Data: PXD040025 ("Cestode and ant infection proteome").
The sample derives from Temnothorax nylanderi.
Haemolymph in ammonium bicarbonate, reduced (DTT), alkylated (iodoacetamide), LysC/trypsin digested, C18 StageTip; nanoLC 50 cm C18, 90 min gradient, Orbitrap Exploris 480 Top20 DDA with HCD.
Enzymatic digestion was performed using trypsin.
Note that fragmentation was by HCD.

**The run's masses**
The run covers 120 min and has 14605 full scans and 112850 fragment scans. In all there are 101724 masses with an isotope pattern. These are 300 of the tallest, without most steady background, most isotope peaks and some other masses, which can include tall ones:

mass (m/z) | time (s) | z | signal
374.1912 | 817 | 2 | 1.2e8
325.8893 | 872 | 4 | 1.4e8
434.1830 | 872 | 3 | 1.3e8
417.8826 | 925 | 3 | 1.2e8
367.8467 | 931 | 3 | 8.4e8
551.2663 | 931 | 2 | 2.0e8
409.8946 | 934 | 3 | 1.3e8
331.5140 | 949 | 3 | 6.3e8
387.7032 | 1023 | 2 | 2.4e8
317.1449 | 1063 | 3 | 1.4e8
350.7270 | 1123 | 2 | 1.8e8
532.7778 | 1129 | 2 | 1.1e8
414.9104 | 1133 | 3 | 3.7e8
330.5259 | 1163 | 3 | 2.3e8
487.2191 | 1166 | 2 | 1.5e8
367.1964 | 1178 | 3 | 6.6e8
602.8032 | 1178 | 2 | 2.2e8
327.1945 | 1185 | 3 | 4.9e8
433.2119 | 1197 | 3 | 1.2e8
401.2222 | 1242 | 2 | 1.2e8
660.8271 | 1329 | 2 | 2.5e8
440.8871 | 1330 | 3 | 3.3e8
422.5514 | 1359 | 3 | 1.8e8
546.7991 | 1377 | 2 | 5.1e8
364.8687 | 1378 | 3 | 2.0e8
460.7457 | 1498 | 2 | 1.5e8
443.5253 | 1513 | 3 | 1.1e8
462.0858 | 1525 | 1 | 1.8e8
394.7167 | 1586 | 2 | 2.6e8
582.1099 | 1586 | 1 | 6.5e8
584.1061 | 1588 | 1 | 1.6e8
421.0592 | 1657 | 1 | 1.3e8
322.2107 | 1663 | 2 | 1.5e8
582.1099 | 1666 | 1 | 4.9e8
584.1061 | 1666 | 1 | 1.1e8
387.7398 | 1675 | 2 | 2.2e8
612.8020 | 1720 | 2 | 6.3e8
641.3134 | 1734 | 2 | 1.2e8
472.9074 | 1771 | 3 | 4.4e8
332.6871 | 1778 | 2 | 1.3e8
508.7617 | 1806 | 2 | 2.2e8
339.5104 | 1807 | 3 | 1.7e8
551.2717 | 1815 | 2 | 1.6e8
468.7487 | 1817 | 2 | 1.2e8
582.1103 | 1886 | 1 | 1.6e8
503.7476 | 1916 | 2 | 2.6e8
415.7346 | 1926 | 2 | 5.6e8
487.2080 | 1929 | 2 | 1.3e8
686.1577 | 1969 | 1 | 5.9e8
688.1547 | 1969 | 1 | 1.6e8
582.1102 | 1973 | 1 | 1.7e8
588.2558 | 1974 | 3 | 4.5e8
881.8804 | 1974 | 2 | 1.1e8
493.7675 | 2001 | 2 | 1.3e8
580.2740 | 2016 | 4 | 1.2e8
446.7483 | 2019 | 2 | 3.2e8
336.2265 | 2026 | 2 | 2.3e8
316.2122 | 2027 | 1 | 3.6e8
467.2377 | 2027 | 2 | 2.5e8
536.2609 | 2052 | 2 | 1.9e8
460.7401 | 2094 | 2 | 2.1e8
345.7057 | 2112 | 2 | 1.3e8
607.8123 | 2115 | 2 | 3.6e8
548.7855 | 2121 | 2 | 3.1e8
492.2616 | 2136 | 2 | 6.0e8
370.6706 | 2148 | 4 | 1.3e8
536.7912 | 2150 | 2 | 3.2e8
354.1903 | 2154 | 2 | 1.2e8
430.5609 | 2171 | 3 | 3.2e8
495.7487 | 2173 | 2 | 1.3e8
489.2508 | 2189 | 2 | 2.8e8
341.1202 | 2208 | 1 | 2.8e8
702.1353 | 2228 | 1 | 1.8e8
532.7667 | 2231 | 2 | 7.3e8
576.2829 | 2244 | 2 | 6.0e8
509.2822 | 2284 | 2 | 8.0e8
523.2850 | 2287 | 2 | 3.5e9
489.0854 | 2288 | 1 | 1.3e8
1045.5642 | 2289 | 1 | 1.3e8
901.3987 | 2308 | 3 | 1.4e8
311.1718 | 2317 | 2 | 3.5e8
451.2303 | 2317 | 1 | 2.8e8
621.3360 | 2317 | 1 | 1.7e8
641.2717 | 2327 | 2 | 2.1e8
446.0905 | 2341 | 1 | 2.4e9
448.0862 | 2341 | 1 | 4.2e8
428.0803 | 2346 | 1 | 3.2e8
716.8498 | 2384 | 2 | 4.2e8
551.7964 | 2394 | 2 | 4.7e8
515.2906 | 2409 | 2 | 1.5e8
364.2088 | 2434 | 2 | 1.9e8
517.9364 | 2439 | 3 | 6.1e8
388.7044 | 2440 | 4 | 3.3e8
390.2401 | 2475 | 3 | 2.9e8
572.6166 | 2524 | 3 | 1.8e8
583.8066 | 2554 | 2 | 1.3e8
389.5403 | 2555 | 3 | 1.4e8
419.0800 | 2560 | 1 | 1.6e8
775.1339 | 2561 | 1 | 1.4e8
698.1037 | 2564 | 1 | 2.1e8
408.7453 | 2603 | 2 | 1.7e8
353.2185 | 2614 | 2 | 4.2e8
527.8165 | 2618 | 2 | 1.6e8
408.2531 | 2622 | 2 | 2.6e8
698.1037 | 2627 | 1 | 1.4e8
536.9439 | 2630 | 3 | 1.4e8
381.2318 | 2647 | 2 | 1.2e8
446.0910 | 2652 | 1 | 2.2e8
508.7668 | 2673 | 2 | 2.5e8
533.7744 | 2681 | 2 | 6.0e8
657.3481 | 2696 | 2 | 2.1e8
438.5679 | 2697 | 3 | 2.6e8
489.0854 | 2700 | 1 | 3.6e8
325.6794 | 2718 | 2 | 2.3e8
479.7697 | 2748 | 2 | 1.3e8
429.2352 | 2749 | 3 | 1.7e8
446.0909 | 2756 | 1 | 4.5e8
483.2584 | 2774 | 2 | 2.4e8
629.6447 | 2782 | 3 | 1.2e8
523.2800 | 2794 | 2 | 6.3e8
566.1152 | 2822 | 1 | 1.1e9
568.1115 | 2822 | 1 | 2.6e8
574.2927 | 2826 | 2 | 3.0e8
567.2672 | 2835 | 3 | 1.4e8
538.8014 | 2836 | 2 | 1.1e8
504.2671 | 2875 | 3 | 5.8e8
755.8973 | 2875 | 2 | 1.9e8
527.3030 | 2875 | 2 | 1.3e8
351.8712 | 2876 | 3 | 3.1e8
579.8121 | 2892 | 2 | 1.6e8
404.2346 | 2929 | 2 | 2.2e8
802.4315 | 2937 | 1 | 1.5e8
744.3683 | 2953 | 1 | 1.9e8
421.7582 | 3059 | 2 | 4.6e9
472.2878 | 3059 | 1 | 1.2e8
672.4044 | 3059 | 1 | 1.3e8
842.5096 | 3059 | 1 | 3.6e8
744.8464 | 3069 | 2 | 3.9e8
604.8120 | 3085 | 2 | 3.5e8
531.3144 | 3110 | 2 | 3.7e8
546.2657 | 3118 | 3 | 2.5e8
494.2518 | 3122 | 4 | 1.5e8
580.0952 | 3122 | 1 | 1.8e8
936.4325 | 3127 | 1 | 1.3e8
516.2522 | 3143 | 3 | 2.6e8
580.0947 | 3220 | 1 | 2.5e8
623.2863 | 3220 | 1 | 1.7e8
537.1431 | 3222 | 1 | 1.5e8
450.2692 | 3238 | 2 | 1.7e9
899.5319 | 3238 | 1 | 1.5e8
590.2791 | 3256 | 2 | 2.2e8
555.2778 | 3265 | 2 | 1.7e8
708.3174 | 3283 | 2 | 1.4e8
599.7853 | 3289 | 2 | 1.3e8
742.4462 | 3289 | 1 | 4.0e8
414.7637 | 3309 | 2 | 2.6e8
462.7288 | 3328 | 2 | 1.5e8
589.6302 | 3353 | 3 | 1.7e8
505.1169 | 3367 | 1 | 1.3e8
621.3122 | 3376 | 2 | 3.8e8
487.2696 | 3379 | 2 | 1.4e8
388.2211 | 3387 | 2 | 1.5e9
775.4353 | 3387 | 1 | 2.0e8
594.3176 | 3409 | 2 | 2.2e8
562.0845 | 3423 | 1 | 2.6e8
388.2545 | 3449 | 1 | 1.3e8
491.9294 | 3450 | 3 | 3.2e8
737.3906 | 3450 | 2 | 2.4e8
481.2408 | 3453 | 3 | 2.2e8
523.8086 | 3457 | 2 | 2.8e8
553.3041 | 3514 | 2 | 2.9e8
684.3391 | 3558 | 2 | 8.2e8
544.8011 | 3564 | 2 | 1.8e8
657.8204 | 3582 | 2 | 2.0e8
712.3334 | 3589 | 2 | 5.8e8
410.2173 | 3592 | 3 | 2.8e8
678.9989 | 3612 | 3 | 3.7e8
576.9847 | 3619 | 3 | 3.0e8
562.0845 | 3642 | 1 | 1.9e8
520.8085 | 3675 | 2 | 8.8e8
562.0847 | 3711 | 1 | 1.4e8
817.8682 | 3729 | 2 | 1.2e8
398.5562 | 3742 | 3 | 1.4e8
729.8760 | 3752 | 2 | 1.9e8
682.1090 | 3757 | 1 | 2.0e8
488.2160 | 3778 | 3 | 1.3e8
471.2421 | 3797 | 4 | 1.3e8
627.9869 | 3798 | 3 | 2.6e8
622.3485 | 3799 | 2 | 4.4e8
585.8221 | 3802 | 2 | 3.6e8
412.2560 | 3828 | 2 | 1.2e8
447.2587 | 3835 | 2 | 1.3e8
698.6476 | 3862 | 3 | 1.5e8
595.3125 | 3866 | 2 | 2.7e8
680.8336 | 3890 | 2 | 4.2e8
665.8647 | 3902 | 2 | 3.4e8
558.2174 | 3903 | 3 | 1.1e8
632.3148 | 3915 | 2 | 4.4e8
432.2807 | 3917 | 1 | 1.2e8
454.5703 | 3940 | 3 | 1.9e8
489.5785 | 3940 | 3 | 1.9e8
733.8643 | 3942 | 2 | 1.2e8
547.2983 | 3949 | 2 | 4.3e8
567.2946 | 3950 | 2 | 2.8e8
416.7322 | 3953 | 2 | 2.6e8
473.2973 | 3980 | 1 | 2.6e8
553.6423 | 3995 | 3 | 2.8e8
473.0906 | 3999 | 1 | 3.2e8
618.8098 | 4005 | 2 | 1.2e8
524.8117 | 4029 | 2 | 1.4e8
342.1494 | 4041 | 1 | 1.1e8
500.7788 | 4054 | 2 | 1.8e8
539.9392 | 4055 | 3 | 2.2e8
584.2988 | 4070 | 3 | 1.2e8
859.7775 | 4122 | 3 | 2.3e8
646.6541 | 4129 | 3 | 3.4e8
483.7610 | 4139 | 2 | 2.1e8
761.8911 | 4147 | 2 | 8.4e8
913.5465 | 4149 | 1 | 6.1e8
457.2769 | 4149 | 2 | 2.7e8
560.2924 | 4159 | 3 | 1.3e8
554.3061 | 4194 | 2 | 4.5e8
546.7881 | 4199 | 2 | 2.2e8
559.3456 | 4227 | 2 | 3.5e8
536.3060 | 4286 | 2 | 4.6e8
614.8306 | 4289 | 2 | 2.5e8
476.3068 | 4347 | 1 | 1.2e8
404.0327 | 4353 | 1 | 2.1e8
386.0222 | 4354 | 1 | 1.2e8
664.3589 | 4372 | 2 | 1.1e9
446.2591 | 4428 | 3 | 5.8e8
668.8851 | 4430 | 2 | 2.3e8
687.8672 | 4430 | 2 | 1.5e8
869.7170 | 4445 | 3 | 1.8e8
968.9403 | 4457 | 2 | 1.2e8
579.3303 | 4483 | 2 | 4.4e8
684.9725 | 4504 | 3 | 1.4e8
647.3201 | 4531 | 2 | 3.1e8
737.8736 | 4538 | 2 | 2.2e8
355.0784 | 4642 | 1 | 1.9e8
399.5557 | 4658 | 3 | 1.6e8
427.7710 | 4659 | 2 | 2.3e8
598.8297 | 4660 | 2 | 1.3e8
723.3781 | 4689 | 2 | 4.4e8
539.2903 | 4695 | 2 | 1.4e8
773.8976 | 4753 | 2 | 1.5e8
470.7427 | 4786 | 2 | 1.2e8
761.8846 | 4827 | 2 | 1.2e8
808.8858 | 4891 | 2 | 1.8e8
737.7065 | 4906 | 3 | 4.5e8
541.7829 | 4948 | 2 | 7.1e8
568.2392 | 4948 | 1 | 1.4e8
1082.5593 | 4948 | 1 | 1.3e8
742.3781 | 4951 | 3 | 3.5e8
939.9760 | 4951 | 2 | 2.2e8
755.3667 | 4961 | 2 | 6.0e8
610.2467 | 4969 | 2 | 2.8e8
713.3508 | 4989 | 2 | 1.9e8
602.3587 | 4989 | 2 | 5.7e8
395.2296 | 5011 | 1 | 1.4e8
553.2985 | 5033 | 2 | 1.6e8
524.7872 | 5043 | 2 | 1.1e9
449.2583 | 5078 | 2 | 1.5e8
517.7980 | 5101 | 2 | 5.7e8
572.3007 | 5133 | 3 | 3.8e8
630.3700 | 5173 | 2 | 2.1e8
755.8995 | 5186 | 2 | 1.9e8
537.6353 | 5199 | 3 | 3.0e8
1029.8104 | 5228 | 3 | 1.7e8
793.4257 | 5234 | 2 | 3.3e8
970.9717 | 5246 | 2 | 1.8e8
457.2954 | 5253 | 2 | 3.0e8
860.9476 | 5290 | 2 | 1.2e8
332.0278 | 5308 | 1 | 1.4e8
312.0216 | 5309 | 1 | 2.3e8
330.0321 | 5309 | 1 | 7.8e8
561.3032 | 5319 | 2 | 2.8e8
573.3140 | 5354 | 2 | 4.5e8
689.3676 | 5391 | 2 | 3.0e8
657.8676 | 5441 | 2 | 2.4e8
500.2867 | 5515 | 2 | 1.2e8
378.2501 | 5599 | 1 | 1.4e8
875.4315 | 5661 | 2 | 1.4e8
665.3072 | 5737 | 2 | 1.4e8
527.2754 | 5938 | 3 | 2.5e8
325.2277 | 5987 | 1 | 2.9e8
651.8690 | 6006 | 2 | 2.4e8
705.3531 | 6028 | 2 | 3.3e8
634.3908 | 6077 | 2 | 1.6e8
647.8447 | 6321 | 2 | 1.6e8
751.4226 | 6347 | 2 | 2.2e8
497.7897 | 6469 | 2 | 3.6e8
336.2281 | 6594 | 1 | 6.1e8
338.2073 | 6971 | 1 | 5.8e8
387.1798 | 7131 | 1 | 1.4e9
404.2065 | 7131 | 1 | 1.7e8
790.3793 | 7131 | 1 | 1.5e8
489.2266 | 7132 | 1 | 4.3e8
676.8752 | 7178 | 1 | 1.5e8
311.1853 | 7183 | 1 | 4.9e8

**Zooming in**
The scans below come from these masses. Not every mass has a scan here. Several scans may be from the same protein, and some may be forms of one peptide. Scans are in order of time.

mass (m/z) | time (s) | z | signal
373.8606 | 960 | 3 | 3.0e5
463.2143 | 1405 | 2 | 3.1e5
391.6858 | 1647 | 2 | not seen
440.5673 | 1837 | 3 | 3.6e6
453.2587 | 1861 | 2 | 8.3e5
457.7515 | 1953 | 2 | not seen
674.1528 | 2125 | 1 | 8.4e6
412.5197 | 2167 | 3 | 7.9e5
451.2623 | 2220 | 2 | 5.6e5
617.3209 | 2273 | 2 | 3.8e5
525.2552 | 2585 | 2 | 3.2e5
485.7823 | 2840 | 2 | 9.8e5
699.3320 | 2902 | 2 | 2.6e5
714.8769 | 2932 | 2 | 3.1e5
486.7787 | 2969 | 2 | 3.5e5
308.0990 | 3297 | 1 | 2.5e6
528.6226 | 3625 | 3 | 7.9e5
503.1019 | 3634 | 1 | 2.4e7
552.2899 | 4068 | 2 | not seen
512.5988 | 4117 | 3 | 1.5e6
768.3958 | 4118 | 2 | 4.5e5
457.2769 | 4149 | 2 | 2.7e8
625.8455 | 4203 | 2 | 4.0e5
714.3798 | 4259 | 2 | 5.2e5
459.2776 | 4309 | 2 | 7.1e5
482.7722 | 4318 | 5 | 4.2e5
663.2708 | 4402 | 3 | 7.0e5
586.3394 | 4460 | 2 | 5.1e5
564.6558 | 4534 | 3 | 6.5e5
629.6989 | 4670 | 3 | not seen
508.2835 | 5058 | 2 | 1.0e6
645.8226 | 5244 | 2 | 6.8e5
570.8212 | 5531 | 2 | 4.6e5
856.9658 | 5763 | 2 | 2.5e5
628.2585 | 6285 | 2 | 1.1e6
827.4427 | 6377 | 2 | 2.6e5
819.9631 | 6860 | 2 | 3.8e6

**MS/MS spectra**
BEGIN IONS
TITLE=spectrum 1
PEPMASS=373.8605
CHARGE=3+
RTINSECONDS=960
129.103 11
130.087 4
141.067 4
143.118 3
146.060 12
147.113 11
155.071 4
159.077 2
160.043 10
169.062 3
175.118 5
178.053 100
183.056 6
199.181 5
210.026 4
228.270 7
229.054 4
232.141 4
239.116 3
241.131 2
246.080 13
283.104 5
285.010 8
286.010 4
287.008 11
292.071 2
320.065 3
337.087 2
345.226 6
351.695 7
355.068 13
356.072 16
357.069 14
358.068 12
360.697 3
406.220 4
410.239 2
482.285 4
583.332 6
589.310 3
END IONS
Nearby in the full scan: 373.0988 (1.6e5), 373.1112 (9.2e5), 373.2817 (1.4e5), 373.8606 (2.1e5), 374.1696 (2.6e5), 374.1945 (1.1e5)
Ions assigned:
* 175.118 = y1 +R
* 232.141 = y2 +G
* 345.226 = y3 +L
* 482.285 = y4 +H
* 583.332 = y5 +T
* 360.697 = y6^2 +H
* 410.239 = y7^2 +V
* 351.695 = y6-H2O^2
* 169.062 = b2-H2O
* 283.104 = b3-H2O
* 159.077 = a2
ID: EGNVHTHLGR
Conf.: 0.90

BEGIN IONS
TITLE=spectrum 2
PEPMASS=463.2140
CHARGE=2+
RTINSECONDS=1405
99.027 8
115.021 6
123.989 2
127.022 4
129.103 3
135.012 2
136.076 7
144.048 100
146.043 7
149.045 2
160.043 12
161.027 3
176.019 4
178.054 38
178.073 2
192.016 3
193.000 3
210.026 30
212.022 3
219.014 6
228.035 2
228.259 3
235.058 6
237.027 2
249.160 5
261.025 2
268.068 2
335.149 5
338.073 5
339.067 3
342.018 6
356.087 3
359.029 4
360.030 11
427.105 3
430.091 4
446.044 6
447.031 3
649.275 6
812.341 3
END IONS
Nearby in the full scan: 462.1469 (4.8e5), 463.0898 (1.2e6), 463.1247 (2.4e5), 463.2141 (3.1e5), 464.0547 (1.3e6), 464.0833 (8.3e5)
Ions assigned:
* 335.149 = y2 +C[Carbamidomethyl]R
* 649.275 = y6
* 812.341 = y7 +Y
* 249.160 = a2
* 136.076 = Y immonium
ID: IYAAGDC[Carbamidomethyl]R
Conf.: 0.55
Lower-ranked matches: anything else (0.45)

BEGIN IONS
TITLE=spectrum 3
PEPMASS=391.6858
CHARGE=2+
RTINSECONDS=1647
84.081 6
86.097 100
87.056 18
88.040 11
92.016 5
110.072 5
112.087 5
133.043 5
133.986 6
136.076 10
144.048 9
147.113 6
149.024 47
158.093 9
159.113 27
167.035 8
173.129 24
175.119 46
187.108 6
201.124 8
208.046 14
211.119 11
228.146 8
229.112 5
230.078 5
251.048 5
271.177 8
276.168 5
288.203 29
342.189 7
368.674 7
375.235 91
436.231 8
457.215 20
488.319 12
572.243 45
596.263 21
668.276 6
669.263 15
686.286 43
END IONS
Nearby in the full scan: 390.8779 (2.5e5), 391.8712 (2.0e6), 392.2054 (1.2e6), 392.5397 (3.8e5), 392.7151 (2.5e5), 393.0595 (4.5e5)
Ions assigned:
* 175.119 = y1 +R
* 436.231 = y4 +GGF
* 596.263 = y5 +C[Carbamidomethyl]
* 187.108 = b2 +SV
* 158.093 = y1-NH3
* 159.113 = a2
* 112.087 = R-NH3 immonium
* 133.043 = C(cam) immonium
ID: SVC[Carbamidomethyl]GGFR
Conf.: 0.55
Lower-ranked matches: anything else (0.45)

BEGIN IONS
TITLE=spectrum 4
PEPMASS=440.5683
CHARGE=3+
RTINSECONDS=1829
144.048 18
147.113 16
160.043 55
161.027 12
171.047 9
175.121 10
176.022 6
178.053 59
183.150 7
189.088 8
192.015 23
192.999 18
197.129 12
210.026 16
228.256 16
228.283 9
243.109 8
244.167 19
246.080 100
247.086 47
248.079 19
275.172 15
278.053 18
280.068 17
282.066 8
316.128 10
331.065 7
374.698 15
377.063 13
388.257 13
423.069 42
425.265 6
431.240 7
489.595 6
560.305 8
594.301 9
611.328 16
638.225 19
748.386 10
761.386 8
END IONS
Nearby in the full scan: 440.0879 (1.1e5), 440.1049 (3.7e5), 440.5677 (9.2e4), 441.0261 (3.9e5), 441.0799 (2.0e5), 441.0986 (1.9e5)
Ions assigned:
* 175.121 = y1 +R
* 425.265 = y3 +HL
* 611.328 = y5 +AD
* 748.386 = y6 +H
* 374.698 = y6^2
* 431.240 = y7^2 +I
* 594.301 = y5-NH3
ID: LQSEIHADHLR at M+1
Conf.: 0.80
Lower-ranked matches: anything else (0.20)

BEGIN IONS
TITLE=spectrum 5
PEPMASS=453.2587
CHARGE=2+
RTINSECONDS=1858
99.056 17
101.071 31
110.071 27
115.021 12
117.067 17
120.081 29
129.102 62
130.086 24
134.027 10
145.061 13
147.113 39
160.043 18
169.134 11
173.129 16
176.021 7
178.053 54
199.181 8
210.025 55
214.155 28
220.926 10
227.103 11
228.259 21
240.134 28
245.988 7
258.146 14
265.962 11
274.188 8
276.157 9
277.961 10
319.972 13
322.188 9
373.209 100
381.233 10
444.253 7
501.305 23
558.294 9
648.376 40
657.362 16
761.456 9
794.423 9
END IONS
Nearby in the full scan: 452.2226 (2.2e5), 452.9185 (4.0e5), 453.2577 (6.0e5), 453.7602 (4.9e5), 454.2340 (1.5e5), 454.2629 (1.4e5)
Ions assigned:
* 147.113 = y1 +K
* 276.157 = y2 +E
* 373.209 = y3 +P
* 501.305 = y4 +K
* 648.376 = y5 +F
* 761.456 = y6 +L
* 381.233 = y6^2
* 145.061 = b2 +GS
* 258.146 = b3 +L
* 129.102 = y1-H2O
* 130.086 = y1-NH3
* 240.134 = b3-H2O
* 117.067 = a2
* 444.253 = p-H2O^2
* 227.103 = int. PE
* 120.081 = F immonium
ID: GSLFKPEK
Conf.: 0.99

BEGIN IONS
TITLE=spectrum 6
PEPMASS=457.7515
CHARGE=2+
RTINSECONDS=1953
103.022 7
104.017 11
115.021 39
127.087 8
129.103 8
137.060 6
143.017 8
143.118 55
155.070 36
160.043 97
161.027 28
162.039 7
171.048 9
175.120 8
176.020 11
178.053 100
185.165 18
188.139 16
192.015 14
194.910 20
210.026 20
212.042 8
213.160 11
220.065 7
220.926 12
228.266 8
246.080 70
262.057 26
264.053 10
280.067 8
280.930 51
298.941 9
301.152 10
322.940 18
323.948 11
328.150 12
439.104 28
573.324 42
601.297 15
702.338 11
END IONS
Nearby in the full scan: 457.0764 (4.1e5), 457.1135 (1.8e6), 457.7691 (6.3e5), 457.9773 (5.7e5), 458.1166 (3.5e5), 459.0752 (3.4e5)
Ions assigned:
* 175.120 = y1 +R
* 601.297 = y5
* 301.152 = y5^2
* 702.338 = y6 +T
* 213.160 = b2 +VL
* 185.165 = a2
ID: VLTPEEAR
Conf.: 0.90

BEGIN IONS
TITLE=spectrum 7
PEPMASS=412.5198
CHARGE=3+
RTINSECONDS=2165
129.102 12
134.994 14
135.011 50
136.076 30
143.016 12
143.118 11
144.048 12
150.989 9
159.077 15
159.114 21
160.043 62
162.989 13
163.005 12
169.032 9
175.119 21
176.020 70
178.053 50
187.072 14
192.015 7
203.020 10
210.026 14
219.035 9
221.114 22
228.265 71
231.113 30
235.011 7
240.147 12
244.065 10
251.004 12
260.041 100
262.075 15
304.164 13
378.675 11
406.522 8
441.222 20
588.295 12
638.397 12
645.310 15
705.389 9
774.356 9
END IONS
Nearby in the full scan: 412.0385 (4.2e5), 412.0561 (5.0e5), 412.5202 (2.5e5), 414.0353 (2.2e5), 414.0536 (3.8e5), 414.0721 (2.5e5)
Ions assigned:
* 175.119 = y1 +R
* 304.164 = y2 +E
* 441.222 = y3 +H
* 221.114 = y3^2
* 588.295 = y4 +F
* 645.310 = y5 +G
* 774.356 = y6 +E
* 378.675 = y6-H2O^2
* 406.522 = p-H2O^3
ID: QFGEEGFHER
Conf.: 0.99

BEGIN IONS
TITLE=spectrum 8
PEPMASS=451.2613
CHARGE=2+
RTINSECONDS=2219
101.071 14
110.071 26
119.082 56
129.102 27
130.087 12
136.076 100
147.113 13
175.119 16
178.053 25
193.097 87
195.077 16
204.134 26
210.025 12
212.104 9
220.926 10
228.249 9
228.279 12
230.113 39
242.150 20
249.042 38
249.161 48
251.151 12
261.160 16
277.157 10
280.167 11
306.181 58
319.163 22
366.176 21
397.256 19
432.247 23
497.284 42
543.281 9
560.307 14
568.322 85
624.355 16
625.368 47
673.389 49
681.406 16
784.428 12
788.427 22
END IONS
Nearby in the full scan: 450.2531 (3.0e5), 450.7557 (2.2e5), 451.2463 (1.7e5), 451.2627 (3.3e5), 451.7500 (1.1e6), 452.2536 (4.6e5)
Ions assigned:
* 147.113 = y1 +K
* 397.256 = y3 +HL
* 625.368 = y5 +VE
* 788.427 = y6 +Y
* 277.157 = b2 +LY
* 129.102 = y1-H2O
* 130.087 = y1-NH3
* 249.161 = a2
* 366.176 = int. VEH
* 110.071 = H immonium
* 136.076 = Y immonium
ID: LYVEHLK
Conf.: 0.95

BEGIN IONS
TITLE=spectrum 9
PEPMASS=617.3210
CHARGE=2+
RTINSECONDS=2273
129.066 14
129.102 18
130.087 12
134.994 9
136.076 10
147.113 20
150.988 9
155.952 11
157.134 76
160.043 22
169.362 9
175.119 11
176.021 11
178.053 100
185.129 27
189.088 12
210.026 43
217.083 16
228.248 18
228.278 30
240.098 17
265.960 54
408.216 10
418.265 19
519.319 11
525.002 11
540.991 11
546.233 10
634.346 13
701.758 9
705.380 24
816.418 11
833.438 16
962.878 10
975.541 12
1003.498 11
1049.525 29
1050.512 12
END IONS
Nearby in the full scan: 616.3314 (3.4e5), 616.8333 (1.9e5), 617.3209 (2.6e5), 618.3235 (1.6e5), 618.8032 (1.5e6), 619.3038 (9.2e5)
Ions assigned:
* 147.113 = y1 +K
* 418.265 = y4 +SAI
* 519.319 = y5 +T
* 634.346 = y6 +D
* 705.380 = y7 +A
* 833.438 = y8 +Q
* 1049.525 = y10 +SE
* 185.129 = b2 +AL
* 129.102 = y1-H2O
* 130.087 = y1-NH3
* 816.418 = y8-NH3
* 408.216 = y8-H2O^2
* 157.134 = a2
ID: ALSEQADTSAIK
Conf.: 0.99

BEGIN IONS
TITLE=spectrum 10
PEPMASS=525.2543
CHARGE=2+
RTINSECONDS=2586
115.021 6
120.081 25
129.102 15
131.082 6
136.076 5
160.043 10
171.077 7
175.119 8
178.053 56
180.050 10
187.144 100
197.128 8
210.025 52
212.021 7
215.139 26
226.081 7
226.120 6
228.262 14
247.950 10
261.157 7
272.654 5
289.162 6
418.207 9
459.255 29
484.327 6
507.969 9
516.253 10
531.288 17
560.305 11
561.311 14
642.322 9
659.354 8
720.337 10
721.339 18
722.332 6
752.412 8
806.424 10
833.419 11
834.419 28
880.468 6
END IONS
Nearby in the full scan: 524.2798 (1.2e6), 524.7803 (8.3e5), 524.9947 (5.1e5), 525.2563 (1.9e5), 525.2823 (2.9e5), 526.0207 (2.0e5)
Ions assigned:
* 175.119 = y1 +R
* 289.162 = y2 +N
* 418.207 = y3 +E
* 531.288 = y4 +L
* 659.354 = y5 +Q
* 806.424 = y6 +F
* 642.322 = y5-NH3
* 226.081 = b2-H2O
* 516.253 = p-H2O^2
* 120.081 = F immonium
ID: QDFQLENR
Conf.: 0.99

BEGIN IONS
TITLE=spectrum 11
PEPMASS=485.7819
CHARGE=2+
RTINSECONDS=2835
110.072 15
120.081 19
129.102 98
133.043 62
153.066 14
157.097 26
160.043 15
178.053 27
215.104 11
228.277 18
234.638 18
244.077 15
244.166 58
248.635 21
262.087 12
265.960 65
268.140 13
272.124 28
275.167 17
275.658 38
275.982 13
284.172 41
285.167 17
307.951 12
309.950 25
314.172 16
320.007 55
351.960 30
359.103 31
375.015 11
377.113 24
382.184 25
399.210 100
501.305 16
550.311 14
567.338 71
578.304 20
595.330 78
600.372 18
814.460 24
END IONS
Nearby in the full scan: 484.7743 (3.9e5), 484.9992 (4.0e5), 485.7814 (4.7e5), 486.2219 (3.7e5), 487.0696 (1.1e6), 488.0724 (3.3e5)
Ions assigned:
* 244.166 = y2 +PK
* 501.305 = y4 +EK
* 600.372 = y5 +V
* 814.460 = y7 +DV
* 157.097 = b1 +[Carbamidomethyl]-V
* 272.124 = b2 +D
* 129.102 = a1
* 314.172 = int. DVV
ID: [Carbamidomethyl]-VDVVEKPK
Conf.: 0.85
Lower-ranked matches: anything else (0.15)

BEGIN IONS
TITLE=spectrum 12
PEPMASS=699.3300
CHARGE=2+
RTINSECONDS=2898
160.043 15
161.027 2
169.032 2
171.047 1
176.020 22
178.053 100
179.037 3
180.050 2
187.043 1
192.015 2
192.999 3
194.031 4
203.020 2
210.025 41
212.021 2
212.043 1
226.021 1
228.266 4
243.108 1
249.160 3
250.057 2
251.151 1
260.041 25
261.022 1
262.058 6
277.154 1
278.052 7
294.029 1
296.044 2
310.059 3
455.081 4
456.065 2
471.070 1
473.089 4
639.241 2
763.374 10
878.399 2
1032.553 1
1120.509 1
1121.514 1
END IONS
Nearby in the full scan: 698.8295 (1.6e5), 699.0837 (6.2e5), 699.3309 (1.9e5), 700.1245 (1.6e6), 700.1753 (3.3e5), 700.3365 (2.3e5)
Ions assigned:
* 763.374 = y6
* 878.399 = y7 +D
* 1120.509 = y9 +NQ
* 277.154 = b2 +YL
* 249.160 = a2
* 1121.514 = y9 M+1
ID: YLNQDPEFSQR at M+1
Conf.: 0.35
Lower-ranked matches: anything else (0.65)

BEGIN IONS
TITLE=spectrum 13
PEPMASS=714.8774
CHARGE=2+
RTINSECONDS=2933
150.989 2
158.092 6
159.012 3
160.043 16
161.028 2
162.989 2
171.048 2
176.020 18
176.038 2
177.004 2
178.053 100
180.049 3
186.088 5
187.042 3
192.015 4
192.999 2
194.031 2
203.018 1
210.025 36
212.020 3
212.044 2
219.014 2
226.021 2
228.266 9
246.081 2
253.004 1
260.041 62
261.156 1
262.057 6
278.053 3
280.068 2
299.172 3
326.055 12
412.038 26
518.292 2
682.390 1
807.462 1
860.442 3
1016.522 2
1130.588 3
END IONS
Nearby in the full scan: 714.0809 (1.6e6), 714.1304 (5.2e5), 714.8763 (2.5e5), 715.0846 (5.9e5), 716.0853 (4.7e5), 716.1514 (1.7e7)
Ions assigned:
* 261.156 = y2 +NK
* 518.292 = y5 +SAV
* 860.442 = y8 +NEV
* 1016.522 = y10 +GV
* 1130.588 = y11 +N
* 186.088 = b2 +NA
* 299.172 = b3 +I
* 158.092 = a2
ID: NAINGVNEVSAVNK
Conf.: 0.90

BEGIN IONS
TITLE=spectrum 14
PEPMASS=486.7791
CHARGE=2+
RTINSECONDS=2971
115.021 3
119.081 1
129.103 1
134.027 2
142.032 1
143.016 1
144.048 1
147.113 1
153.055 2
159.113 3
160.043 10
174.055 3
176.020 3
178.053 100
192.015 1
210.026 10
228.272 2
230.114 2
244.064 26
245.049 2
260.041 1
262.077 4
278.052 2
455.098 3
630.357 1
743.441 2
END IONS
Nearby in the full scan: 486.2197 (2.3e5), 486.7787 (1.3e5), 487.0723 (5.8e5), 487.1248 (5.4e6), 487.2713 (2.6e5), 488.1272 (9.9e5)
Ions assigned:
* 630.357 = y6
* 743.441 = y7 +L
* 230.114 = b2 +TQ
ID: TQLAEVVGR
Conf.: 0.40
Lower-ranked matches: anything else (0.60)

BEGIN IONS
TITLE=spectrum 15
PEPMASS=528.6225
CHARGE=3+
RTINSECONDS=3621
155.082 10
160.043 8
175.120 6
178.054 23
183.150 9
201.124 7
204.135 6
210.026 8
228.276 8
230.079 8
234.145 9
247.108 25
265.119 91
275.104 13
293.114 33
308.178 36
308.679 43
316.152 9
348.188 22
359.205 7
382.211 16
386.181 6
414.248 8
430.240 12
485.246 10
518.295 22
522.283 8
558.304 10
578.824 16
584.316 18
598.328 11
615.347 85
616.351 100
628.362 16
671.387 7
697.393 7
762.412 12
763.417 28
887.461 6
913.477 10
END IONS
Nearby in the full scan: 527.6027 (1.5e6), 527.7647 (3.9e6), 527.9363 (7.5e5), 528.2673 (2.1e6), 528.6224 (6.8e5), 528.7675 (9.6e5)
Ions assigned:
* 175.120 = y1 +R
* 359.205 = y3 +PS
* 430.240 = y4 +A
* 558.304 = y5 +Q
* 671.387 = y6 +I
* 887.461 = y8 +TD
* 386.181 = b4
* 485.246 = b5 +V
* 584.316 = b6 +V
* 697.393 = b7 +L
* 913.477 = b9 +TD
ID: RGGDVVLTDIQAPSR
Conf.: 0.90

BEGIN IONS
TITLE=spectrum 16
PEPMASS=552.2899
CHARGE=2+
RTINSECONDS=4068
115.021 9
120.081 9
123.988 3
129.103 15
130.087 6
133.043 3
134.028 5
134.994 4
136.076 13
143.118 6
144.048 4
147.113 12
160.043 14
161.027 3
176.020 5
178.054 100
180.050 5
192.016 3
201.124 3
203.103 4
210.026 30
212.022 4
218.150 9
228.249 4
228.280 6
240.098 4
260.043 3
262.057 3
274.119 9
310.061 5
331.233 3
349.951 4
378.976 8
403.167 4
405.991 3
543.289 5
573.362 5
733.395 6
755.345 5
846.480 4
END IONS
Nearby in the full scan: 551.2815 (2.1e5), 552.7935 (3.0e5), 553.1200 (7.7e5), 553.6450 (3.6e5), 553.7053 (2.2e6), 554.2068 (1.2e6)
Ions assigned:
* 147.113 = y1 +K
* 218.150 = y2 +A
* 331.233 = y3 +I
* 573.362 = y5 +LE
* 733.395 = y6 +C[Carbamidomethyl]
* 846.480 = y7 +L
* 129.103 = y1-H2O
* 130.087 = y1-NH3
* 201.124 = y2-NH3
* 240.098 = b2-H2O
* 755.345 = b6-H2O
* 543.289 = p-H2O^2
* 133.043 = C(cam) immonium
ID: QELC[Carbamidomethyl]LEIAK
Conf.: 0.99

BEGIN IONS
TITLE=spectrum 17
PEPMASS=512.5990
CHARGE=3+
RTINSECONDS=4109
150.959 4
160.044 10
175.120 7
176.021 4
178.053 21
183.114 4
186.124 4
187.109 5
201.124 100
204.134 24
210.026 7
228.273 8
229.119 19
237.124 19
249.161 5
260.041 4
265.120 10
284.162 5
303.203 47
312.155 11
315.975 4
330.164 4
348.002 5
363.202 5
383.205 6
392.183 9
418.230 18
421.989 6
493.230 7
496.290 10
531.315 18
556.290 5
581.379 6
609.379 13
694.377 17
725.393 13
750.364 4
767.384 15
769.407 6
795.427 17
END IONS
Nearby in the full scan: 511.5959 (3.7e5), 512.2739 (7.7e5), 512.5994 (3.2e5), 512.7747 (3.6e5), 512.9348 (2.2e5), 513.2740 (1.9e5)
Ions assigned:
* 175.120 = y1 +R
* 556.290 = y4 +YAF
* 767.384 = y6 +PN
* 383.205 = b3 +RPE
* 496.290 = b4 +I
* 609.379 = b5 +L
* 769.407 = b6 +C[Carbamidomethyl]
* 750.364 = y6-NH3
* 581.379 = a5
ID: RPEILC[Carbamidomethyl]PNYAFR
Conf.: 0.90

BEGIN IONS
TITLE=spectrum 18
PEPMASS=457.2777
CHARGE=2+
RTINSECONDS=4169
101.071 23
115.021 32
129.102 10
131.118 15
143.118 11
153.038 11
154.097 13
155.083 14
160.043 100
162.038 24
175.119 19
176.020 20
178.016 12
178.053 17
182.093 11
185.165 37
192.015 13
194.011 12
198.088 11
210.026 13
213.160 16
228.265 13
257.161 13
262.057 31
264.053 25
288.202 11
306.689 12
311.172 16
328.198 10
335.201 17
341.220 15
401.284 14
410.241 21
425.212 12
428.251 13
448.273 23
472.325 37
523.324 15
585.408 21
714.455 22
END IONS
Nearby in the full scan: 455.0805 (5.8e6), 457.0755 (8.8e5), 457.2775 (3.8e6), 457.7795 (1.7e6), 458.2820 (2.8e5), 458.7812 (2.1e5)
Ions assigned:
* 175.119 = y1 +R
* 288.202 = y2 +L
* 401.284 = y3 +L
* 472.325 = y4 +A
* 585.408 = y5 +I
* 714.455 = y6 +E
* 182.093 = b2-H2O
* 101.071 = a1
* 448.273 = p-H2O^2
ID: QAEIALLR
Conf.: 0.50
Lower-ranked matches: QAELALLR (0.50)

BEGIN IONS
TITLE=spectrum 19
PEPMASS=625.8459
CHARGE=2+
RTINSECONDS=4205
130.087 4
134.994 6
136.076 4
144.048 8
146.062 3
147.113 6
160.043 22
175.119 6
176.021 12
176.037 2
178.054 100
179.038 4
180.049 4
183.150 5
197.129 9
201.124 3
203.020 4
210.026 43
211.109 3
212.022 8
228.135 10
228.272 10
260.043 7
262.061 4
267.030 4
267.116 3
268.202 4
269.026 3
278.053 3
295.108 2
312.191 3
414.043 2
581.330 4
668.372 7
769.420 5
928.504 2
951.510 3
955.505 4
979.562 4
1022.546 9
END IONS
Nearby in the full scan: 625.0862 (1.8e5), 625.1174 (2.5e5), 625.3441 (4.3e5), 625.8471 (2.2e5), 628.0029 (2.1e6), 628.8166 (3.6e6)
Ions assigned:
* 147.113 = y1 +K
* 581.330 = y5
* 951.510 = y8 +ELQ
* 1022.546 = y9 +A
* 228.135 = b2 +VQ
* 130.087 = y1-NH3
* 211.109 = b2-NH3
ID: VQAELQSSFLK at M+1
Conf.: 0.65
Lower-ranked matches: anything else (0.35)

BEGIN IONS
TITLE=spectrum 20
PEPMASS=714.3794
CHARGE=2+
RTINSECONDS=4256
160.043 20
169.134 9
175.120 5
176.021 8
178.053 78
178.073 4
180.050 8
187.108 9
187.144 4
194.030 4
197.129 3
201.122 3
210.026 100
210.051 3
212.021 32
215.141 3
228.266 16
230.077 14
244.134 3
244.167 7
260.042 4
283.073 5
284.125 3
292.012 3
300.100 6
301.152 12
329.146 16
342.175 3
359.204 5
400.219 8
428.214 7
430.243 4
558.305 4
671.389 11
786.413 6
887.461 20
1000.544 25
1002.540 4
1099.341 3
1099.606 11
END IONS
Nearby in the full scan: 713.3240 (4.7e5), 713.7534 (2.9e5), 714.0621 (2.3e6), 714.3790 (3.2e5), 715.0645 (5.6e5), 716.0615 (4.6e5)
Compared with scan 15, this peptide measures about 156.10 Da lighter. The peaks in common include that scan's y1, y3, y4, y5, y6 and y8. Shifted by that mass: scan 15's b4 to 230.077 (b3 here), b5 to 329.146 (b4 here), b6 to 428.214 (b5 here).
Ions assigned:
* 175.120 = y1 +R
* 359.204 = y3 +PS
* 430.243 = y4 +A
* 558.305 = y5 +Q
* 671.389 = y6 +I
* 786.413 = y7 +D
* 887.461 = y8 +T
* 1000.544 = y9 +L
* 1099.606 = y10 +V
* 230.077 = b3 +GGD
* 329.146 = b4 +V
* 428.214 = b5 +V
* 342.175 = y3-NH3
* 301.152 = a4
* 400.219 = a5
ID: GGDVVLTDIQAPSR
Conf.: 0.99

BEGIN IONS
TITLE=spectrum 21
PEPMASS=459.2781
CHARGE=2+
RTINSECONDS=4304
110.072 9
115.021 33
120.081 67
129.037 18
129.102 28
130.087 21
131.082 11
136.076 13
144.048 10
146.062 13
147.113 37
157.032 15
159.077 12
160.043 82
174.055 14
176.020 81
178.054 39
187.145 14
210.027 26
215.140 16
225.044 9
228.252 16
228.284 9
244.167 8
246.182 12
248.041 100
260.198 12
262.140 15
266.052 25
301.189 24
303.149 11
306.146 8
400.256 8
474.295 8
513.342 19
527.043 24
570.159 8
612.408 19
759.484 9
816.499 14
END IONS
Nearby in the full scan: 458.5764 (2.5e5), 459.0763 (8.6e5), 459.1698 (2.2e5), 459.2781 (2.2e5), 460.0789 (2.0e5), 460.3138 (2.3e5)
Ions assigned:
* 147.113 = y1 +K
* 244.167 = y2 +P
* 301.189 = y3 +G
* 400.256 = y4 +V
* 513.342 = y5 +L
* 612.408 = y6 +V
* 759.484 = y7 +F
* 816.499 = y8 +G
* 159.077 = b2 +TG
* 306.146 = b3 +F
* 129.102 = y1-H2O
* 130.087 = y1-NH3
* 131.082 = a2
* 120.081 = F immonium
ID: TGFVLVGPK
Conf.: 0.99

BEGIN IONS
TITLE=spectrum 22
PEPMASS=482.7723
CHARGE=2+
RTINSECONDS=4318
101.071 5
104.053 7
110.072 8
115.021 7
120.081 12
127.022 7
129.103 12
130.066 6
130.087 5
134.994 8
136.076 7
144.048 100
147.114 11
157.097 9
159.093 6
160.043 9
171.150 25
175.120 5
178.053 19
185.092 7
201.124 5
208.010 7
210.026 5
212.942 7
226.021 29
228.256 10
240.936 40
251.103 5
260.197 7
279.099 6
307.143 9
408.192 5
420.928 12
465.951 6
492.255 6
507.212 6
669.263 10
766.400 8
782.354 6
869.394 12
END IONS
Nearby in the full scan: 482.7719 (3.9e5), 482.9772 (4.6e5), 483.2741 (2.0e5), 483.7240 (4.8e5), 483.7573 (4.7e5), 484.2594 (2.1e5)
Ions assigned:
* 147.114 = y1 +K
* 260.197 = y2 +I
* 766.400 = y6
* 129.103 = y1-H2O
* 130.087 = y1-NH3
* 171.150 = a2
* 136.076 = Y immonium
ID: VVDYLDIK
Conf.: 0.70
Lower-ranked matches: anything else (0.30)

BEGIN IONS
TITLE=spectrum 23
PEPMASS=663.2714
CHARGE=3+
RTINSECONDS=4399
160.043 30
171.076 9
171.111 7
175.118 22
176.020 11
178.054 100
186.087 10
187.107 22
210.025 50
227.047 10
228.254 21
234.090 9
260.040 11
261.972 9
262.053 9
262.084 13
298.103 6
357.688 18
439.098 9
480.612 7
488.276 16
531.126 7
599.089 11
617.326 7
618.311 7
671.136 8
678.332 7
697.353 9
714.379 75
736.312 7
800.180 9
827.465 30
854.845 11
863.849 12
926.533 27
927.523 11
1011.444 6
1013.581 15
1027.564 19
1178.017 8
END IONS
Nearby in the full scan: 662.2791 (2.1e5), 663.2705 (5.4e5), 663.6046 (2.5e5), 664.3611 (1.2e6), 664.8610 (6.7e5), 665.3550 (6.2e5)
Ions assigned: no assignments
ID: no confident match

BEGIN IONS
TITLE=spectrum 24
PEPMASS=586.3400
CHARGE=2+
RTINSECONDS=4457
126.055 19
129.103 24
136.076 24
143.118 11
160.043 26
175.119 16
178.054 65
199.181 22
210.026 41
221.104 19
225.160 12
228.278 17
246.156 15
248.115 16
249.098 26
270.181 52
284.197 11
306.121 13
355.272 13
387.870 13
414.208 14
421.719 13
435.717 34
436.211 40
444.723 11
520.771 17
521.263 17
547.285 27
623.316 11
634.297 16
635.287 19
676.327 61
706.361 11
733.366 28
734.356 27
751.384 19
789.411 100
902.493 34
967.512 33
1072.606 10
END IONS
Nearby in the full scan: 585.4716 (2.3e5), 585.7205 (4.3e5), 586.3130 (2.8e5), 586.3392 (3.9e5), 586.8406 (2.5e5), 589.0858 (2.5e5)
Ions assigned:
* 175.119 = y1 +R
* 246.156 = y2 +A
* 547.285 = y5 +TAE
* 676.327 = y6 +E
* 789.411 = y7 +L
* 902.493 = y8 +I
* 1072.606 = y10 +GL
* 270.181 = b3 +VGL
* 129.103 = a2
* 284.197 = int. GLI
ID: VGLILETAEAR
Conf.: 0.99

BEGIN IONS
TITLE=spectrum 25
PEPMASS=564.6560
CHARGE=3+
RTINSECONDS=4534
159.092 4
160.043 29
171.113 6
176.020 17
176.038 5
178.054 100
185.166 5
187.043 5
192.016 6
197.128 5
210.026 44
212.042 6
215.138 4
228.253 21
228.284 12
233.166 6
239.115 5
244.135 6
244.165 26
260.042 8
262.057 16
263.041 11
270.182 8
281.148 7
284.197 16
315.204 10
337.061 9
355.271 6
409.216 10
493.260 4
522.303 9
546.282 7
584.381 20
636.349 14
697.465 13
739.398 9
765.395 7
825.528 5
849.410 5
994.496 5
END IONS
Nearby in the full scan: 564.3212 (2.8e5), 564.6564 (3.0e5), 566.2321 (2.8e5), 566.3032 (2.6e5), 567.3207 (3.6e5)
Ions assigned:
* 244.165 = y2 +PK
* 315.204 = y3 +A
* 584.381 = y6 +GIV
* 697.465 = y7 +L
* 825.528 = y8 +Q
* 239.115 = b2 +HT
* 409.216 = b4 +IG
* 522.303 = b5 +L
* 636.349 = b6 +N
* 765.395 = b7 +E
* 994.496 = b9 +TQ
* 849.410 = b8-NH3
* 270.182 = int. GIV
* 284.197 = int. IGL
ID: HTIGLNETQLGIVAPK at M+1
Conf.: 0.99

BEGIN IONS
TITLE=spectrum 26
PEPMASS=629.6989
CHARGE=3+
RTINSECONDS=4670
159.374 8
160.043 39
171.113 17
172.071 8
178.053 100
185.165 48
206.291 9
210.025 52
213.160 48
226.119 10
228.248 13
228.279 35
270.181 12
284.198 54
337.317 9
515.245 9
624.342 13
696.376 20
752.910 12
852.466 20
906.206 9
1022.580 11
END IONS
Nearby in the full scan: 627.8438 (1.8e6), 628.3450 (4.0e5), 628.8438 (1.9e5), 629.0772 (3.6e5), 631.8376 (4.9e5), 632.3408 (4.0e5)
Ions assigned:
* 852.466 = y8
* 1022.580 = y10 +GL
* 624.342 = y13^2 +GPA
* 696.376 = y15^2 +GS
* 752.910 = y16^2 +I
* 213.160 = b2 +LV
* 284.198 = b3 +A
* 185.165 = a2
* 171.113 = int. VA
* 226.119 = int. GPA
* 270.181 = int. VAV
ID: LVAVIGSGPAGLAAAHQLNK
Conf.: 0.90

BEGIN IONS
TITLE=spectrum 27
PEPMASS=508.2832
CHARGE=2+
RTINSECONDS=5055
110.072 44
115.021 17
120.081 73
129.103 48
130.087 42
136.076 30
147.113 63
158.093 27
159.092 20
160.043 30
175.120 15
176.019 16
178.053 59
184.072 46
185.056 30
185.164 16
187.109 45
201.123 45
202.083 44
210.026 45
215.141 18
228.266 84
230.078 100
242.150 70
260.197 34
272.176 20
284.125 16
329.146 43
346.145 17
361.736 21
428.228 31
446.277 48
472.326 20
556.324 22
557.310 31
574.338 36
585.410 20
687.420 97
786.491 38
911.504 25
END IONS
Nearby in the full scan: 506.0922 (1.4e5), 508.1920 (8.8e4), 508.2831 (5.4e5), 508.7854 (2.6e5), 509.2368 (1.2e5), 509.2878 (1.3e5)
Ions assigned:
* 147.113 = y1 +K
* 260.197 = y2 +L
* 446.277 = y3 +W
* 574.338 = y4 +Q
* 687.420 = y5 +I
* 786.491 = y6 +V
* 230.078 = b2 +ND
* 329.146 = b3 +V
* 129.103 = y1-H2O
* 130.087 = y1-NH3
* 556.324 = y4-H2O
* 557.310 = y4-NH3
* 202.083 = a2
* 428.228 = int. IQW
* 159.092 = W immonium
ID: NDVIQWLK
Conf.: 0.99

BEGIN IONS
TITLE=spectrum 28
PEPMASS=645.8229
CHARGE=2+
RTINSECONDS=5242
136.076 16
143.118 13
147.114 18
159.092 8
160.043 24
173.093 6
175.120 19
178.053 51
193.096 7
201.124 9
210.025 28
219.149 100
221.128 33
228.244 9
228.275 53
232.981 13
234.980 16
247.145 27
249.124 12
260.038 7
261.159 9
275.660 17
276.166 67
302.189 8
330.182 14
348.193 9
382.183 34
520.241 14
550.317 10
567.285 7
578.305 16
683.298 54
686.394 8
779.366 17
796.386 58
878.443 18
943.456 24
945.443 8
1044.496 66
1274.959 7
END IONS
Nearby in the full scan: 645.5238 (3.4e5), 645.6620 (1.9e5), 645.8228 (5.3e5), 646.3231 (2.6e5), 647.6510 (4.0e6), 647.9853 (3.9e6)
Ions assigned:
* 175.120 = y1 +R
* 276.166 = y2 +T
* 520.241 = y4 +ED
* 683.298 = y5 +Y
* 796.386 = y6 +L
* 943.456 = y7 +F
* 1044.496 = y8 +T
* 247.145 = b2 +FV
* 348.193 = b3 +T
* 779.366 = y6-NH3
* 330.182 = b3-H2O
* 219.149 = a2
* 201.124 = int. VT
* 221.128 = int. TF-CO
* 249.124 = int. TF
* 261.159 = int. FL
* 136.076 = Y immonium
ID: FVTFLYEDTR
Conf.: 0.99

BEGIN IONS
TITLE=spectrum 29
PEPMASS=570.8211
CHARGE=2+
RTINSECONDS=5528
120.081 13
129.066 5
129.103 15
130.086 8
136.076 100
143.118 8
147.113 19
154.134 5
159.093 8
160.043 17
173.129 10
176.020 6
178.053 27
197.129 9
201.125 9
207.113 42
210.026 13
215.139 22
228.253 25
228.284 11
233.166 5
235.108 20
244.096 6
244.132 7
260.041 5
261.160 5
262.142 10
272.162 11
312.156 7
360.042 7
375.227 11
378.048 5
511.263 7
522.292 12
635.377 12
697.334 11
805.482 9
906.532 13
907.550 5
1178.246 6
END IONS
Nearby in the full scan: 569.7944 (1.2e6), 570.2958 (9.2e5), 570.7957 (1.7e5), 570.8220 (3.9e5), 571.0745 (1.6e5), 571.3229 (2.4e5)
Ions assigned:
* 147.113 = y1 +K
* 262.142 = y2 +D
* 375.227 = y3 +L
* 522.292 = y4 +F
* 635.377 = y5 +L
* 805.482 = y7 +GI
* 906.532 = y8 +T
* 235.108 = b2 +YA
* 129.103 = y1-H2O
* 130.086 = y1-NH3
* 244.132 = y2-H2O
* 207.113 = a2
* 233.166 = int. LF-CO
* 261.160 = int. LF
* 272.162 = int. TGI
* 120.081 = F immonium
* 136.076 = Y immonium
ID: YATGILFLDK
Conf.: 0.99

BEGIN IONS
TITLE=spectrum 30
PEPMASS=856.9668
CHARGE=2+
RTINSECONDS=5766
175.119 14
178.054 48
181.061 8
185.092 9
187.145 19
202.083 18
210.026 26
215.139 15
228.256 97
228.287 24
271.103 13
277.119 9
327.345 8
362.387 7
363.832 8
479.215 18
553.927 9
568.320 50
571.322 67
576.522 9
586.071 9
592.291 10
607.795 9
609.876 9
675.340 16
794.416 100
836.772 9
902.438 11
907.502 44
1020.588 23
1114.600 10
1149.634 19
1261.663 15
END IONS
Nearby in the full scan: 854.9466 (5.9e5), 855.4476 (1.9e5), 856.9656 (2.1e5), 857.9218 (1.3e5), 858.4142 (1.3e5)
Ions assigned:
* 175.119 = y1 +R
* 568.320 = y5
* 794.416 = y7 +PE
* 907.502 = y8 +L
* 1020.588 = y9 +I
* 1149.634 = y10 +E
* 215.139 = b2 +TI
* 675.340 = b6-H2O
* 187.145 = a2
* 479.215 = int. TTFE
ID: TITTFEILPEPPAQR
Conf.: 0.99

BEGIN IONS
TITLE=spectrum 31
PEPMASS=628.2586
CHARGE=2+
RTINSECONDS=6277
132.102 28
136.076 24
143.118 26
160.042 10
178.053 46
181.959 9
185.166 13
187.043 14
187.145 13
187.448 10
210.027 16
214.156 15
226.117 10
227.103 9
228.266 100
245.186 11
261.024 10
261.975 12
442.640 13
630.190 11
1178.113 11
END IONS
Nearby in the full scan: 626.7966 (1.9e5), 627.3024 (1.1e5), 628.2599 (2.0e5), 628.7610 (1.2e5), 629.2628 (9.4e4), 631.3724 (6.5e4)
Ions assigned: no assignments
ID: not identified

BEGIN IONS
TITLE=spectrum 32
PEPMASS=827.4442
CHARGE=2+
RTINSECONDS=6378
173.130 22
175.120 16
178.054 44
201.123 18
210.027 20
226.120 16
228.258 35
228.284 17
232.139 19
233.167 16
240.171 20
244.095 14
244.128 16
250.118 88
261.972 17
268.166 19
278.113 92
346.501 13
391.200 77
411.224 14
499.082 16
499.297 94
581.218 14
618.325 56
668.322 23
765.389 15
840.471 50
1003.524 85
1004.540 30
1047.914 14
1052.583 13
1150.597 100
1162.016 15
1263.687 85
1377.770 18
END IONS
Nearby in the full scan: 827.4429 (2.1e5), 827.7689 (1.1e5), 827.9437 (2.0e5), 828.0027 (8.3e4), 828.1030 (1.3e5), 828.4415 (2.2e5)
Ions assigned:
* 175.120 = y1 +R
* 232.139 = y2 +G
* 499.297 = y5 +PGL
* 840.471 = y8 +NNI
* 1003.524 = y9 +Y
* 1150.597 = y10 +F
* 1263.687 = y11 +L
* 278.113 = b2 +NY
* 391.200 = b3 +I
* 250.118 = a2
* 268.166 = int. IPG
ID: NYILFYNNIPGLGR
Conf.: 0.99

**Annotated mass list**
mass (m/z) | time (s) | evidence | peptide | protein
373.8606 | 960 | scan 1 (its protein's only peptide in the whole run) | EGNVHTHLGR | N-terminal amino-acid N(alpha)-acetyltransferase NatA (A0A6J1QN32) (rests on one peptide)
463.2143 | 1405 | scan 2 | IYAAGDC[Carbamidomethyl]R (uncertain) | glutamate synthase (NADH) (A0A6J1R9X7), if the peptide is right
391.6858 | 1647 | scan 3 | SVC[Carbamidomethyl]GGFR (uncertain) | -
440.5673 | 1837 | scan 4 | LQSEIHADHLR at M+1 (uncertain) | MICOS complex subunit MIC60 (A0A6J1QYX1), if the peptide is right
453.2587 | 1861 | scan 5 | GSLFKPEK | Enoyl-CoA delta isomerase 1, mitochondrial (A0A6J1QU01)
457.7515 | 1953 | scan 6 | VLTPEEAR | Carboxylic ester hydrolase (A0A6J1PGR7)
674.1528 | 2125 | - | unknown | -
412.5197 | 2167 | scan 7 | QFGEEGFHER | Leupaxin isoform X1 (A0A6J1PRL2)
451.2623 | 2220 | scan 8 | LYVEHLK | Enoyl-CoA delta isomerase 1, mitochondrial (A0A6J1QU01)
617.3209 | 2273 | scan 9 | ALSEQADTSAIK | MICOS complex subunit MIC60 (A0A6J1QYX1)
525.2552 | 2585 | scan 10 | QDFQLENR | glutamate synthase (NADH) (A0A6J1R9X7)
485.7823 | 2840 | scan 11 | [Carbamidomethyl]-VDVVEKPK | MICOS complex subunit MIC60 (A0A6J1QYX1)
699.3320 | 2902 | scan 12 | YLNQDPEFSQR at M+1 (only a guess) | glutamate synthase (NADH) (A0A6J1R9X7), if the peptide is right
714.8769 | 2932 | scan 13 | NAINGVNEVSAVNK | glutamate synthase (NADH) (A0A6J1R9X7)
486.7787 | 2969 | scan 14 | TQLAEVVGR (only a guess) | MICOS complex subunit MIC60 (A0A6J1QYX1), if the peptide is right
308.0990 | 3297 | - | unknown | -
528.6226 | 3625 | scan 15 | RGGDVVLTDIQAPSR | Ferritin heavy chain (A0A4S2KVH5)
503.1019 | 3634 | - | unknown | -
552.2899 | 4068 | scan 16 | QELC[Carbamidomethyl]LEIAK | Estrogen sulfotransferase (A0A6J1QXU2)
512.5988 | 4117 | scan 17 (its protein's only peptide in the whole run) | RPEILC[Carbamidomethyl]PNYAFR | Limulus clotting factor C (A0A4S2KIC7) (rests on one peptide)
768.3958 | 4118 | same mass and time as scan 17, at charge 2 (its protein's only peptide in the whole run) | RPEILC[Carbamidomethyl]PNYAFR | Limulus clotting factor C (A0A4S2KIC7) (rests on one peptide)
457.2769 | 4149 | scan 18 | QAEIALLR (I or L uncertain) | Enoyl-CoA delta isomerase 1, mitochondrial (A0A6J1QU01)
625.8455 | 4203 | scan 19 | VQAELQSSFLK at M+1 (uncertain) | Long-chain-fatty-acid--CoA ligase (A0A6J1PQI9), if the peptide is right
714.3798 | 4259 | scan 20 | GGDVVLTDIQAPSR | Ferritin heavy chain (A0A4S2KVH5)
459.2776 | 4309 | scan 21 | TGFVLVGPK | Estrogen sulfotransferase (A0A6J1QXU2)
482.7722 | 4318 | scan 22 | VVDYLDIK (uncertain) | Estrogen sulfotransferase (A0A6J1QXU2), if the peptide is right
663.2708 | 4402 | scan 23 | unknown | -
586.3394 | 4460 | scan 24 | VGLILETAEAR | glutamate synthase (NADH) (A0A6J1R9X7)
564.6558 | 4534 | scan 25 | HTIGLNETQLGIVAPK at M+1 | Enoyl-CoA delta isomerase 1, mitochondrial (A0A6J1QU01)
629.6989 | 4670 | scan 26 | LVAVIGSGPAGLAAAHQLNK | glutamate synthase (NADH) (A0A6J1R9X7)
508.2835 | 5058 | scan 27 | NDVIQWLK | Enoyl-CoA delta isomerase 1, mitochondrial (A0A6J1QU01)
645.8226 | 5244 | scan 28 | FVTFLYEDTR | Long-chain-fatty-acid--CoA ligase (A0A6J1PQI9)
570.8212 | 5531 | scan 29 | YATGILFLDK | glutamate synthase (NADH) (A0A6J1R9X7)
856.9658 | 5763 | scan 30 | TITTFEILPEPPAQR | glutamate synthase (NADH) (A0A6J1R9X7)
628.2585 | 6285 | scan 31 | unknown | -
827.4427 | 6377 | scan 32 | NYILFYNNIPGLGR | Enoyl-CoA delta isomerase 1, mitochondrial (A0A6J1QU01)
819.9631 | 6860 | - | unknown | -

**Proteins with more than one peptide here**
- Scans 5, 8, 18, 25, 27 and 32: 6 peptides of Enoyl-CoA delta isomerase 1, mitochondrial (LOC112463272, A0A6J1QU01, Temnothorax curvispinosus). These scans cover residues 149-164, 178-193, 216-229, 238-245 and 270-276 of its 281 residues.
- Scans 9 and 11: 2 peptides of MICOS complex subunit MIC60 (LOC112464635, A0A6J1QYX1, Temnothorax curvispinosus). These scans cover residues 185-192 and 484-495 of its 732 residues. Scans 4 and 14 may belong here too.
- Scans 10, 13, 24, 26, 29 and 30: 6 peptides of glutamate synthase (NADH) (LOC112467212, A0A6J1R9X7, Temnothorax curvispinosus). These scans cover residues 96-105, 478-491, 690-700, 1262-1269, 1715-1734 and 1879-1893 of its 2065 residues. Scans 2 and 12 may belong here too.
- Scans 15 and 20: 2 peptides of Ferritin heavy chain (DBV15_05048, A0A4S2KVH5, Temnothorax longispinosus). These scans cover residues 87-101 of its 987 residues.
- Scans 16 and 21: 2 peptides of Estrogen sulfotransferase (LOC112463337, A0A6J1QXU2, Temnothorax curvispinosus). These scans cover residues 28-36 and 127-135 of its 347 residues. Scan 22 may belong here too.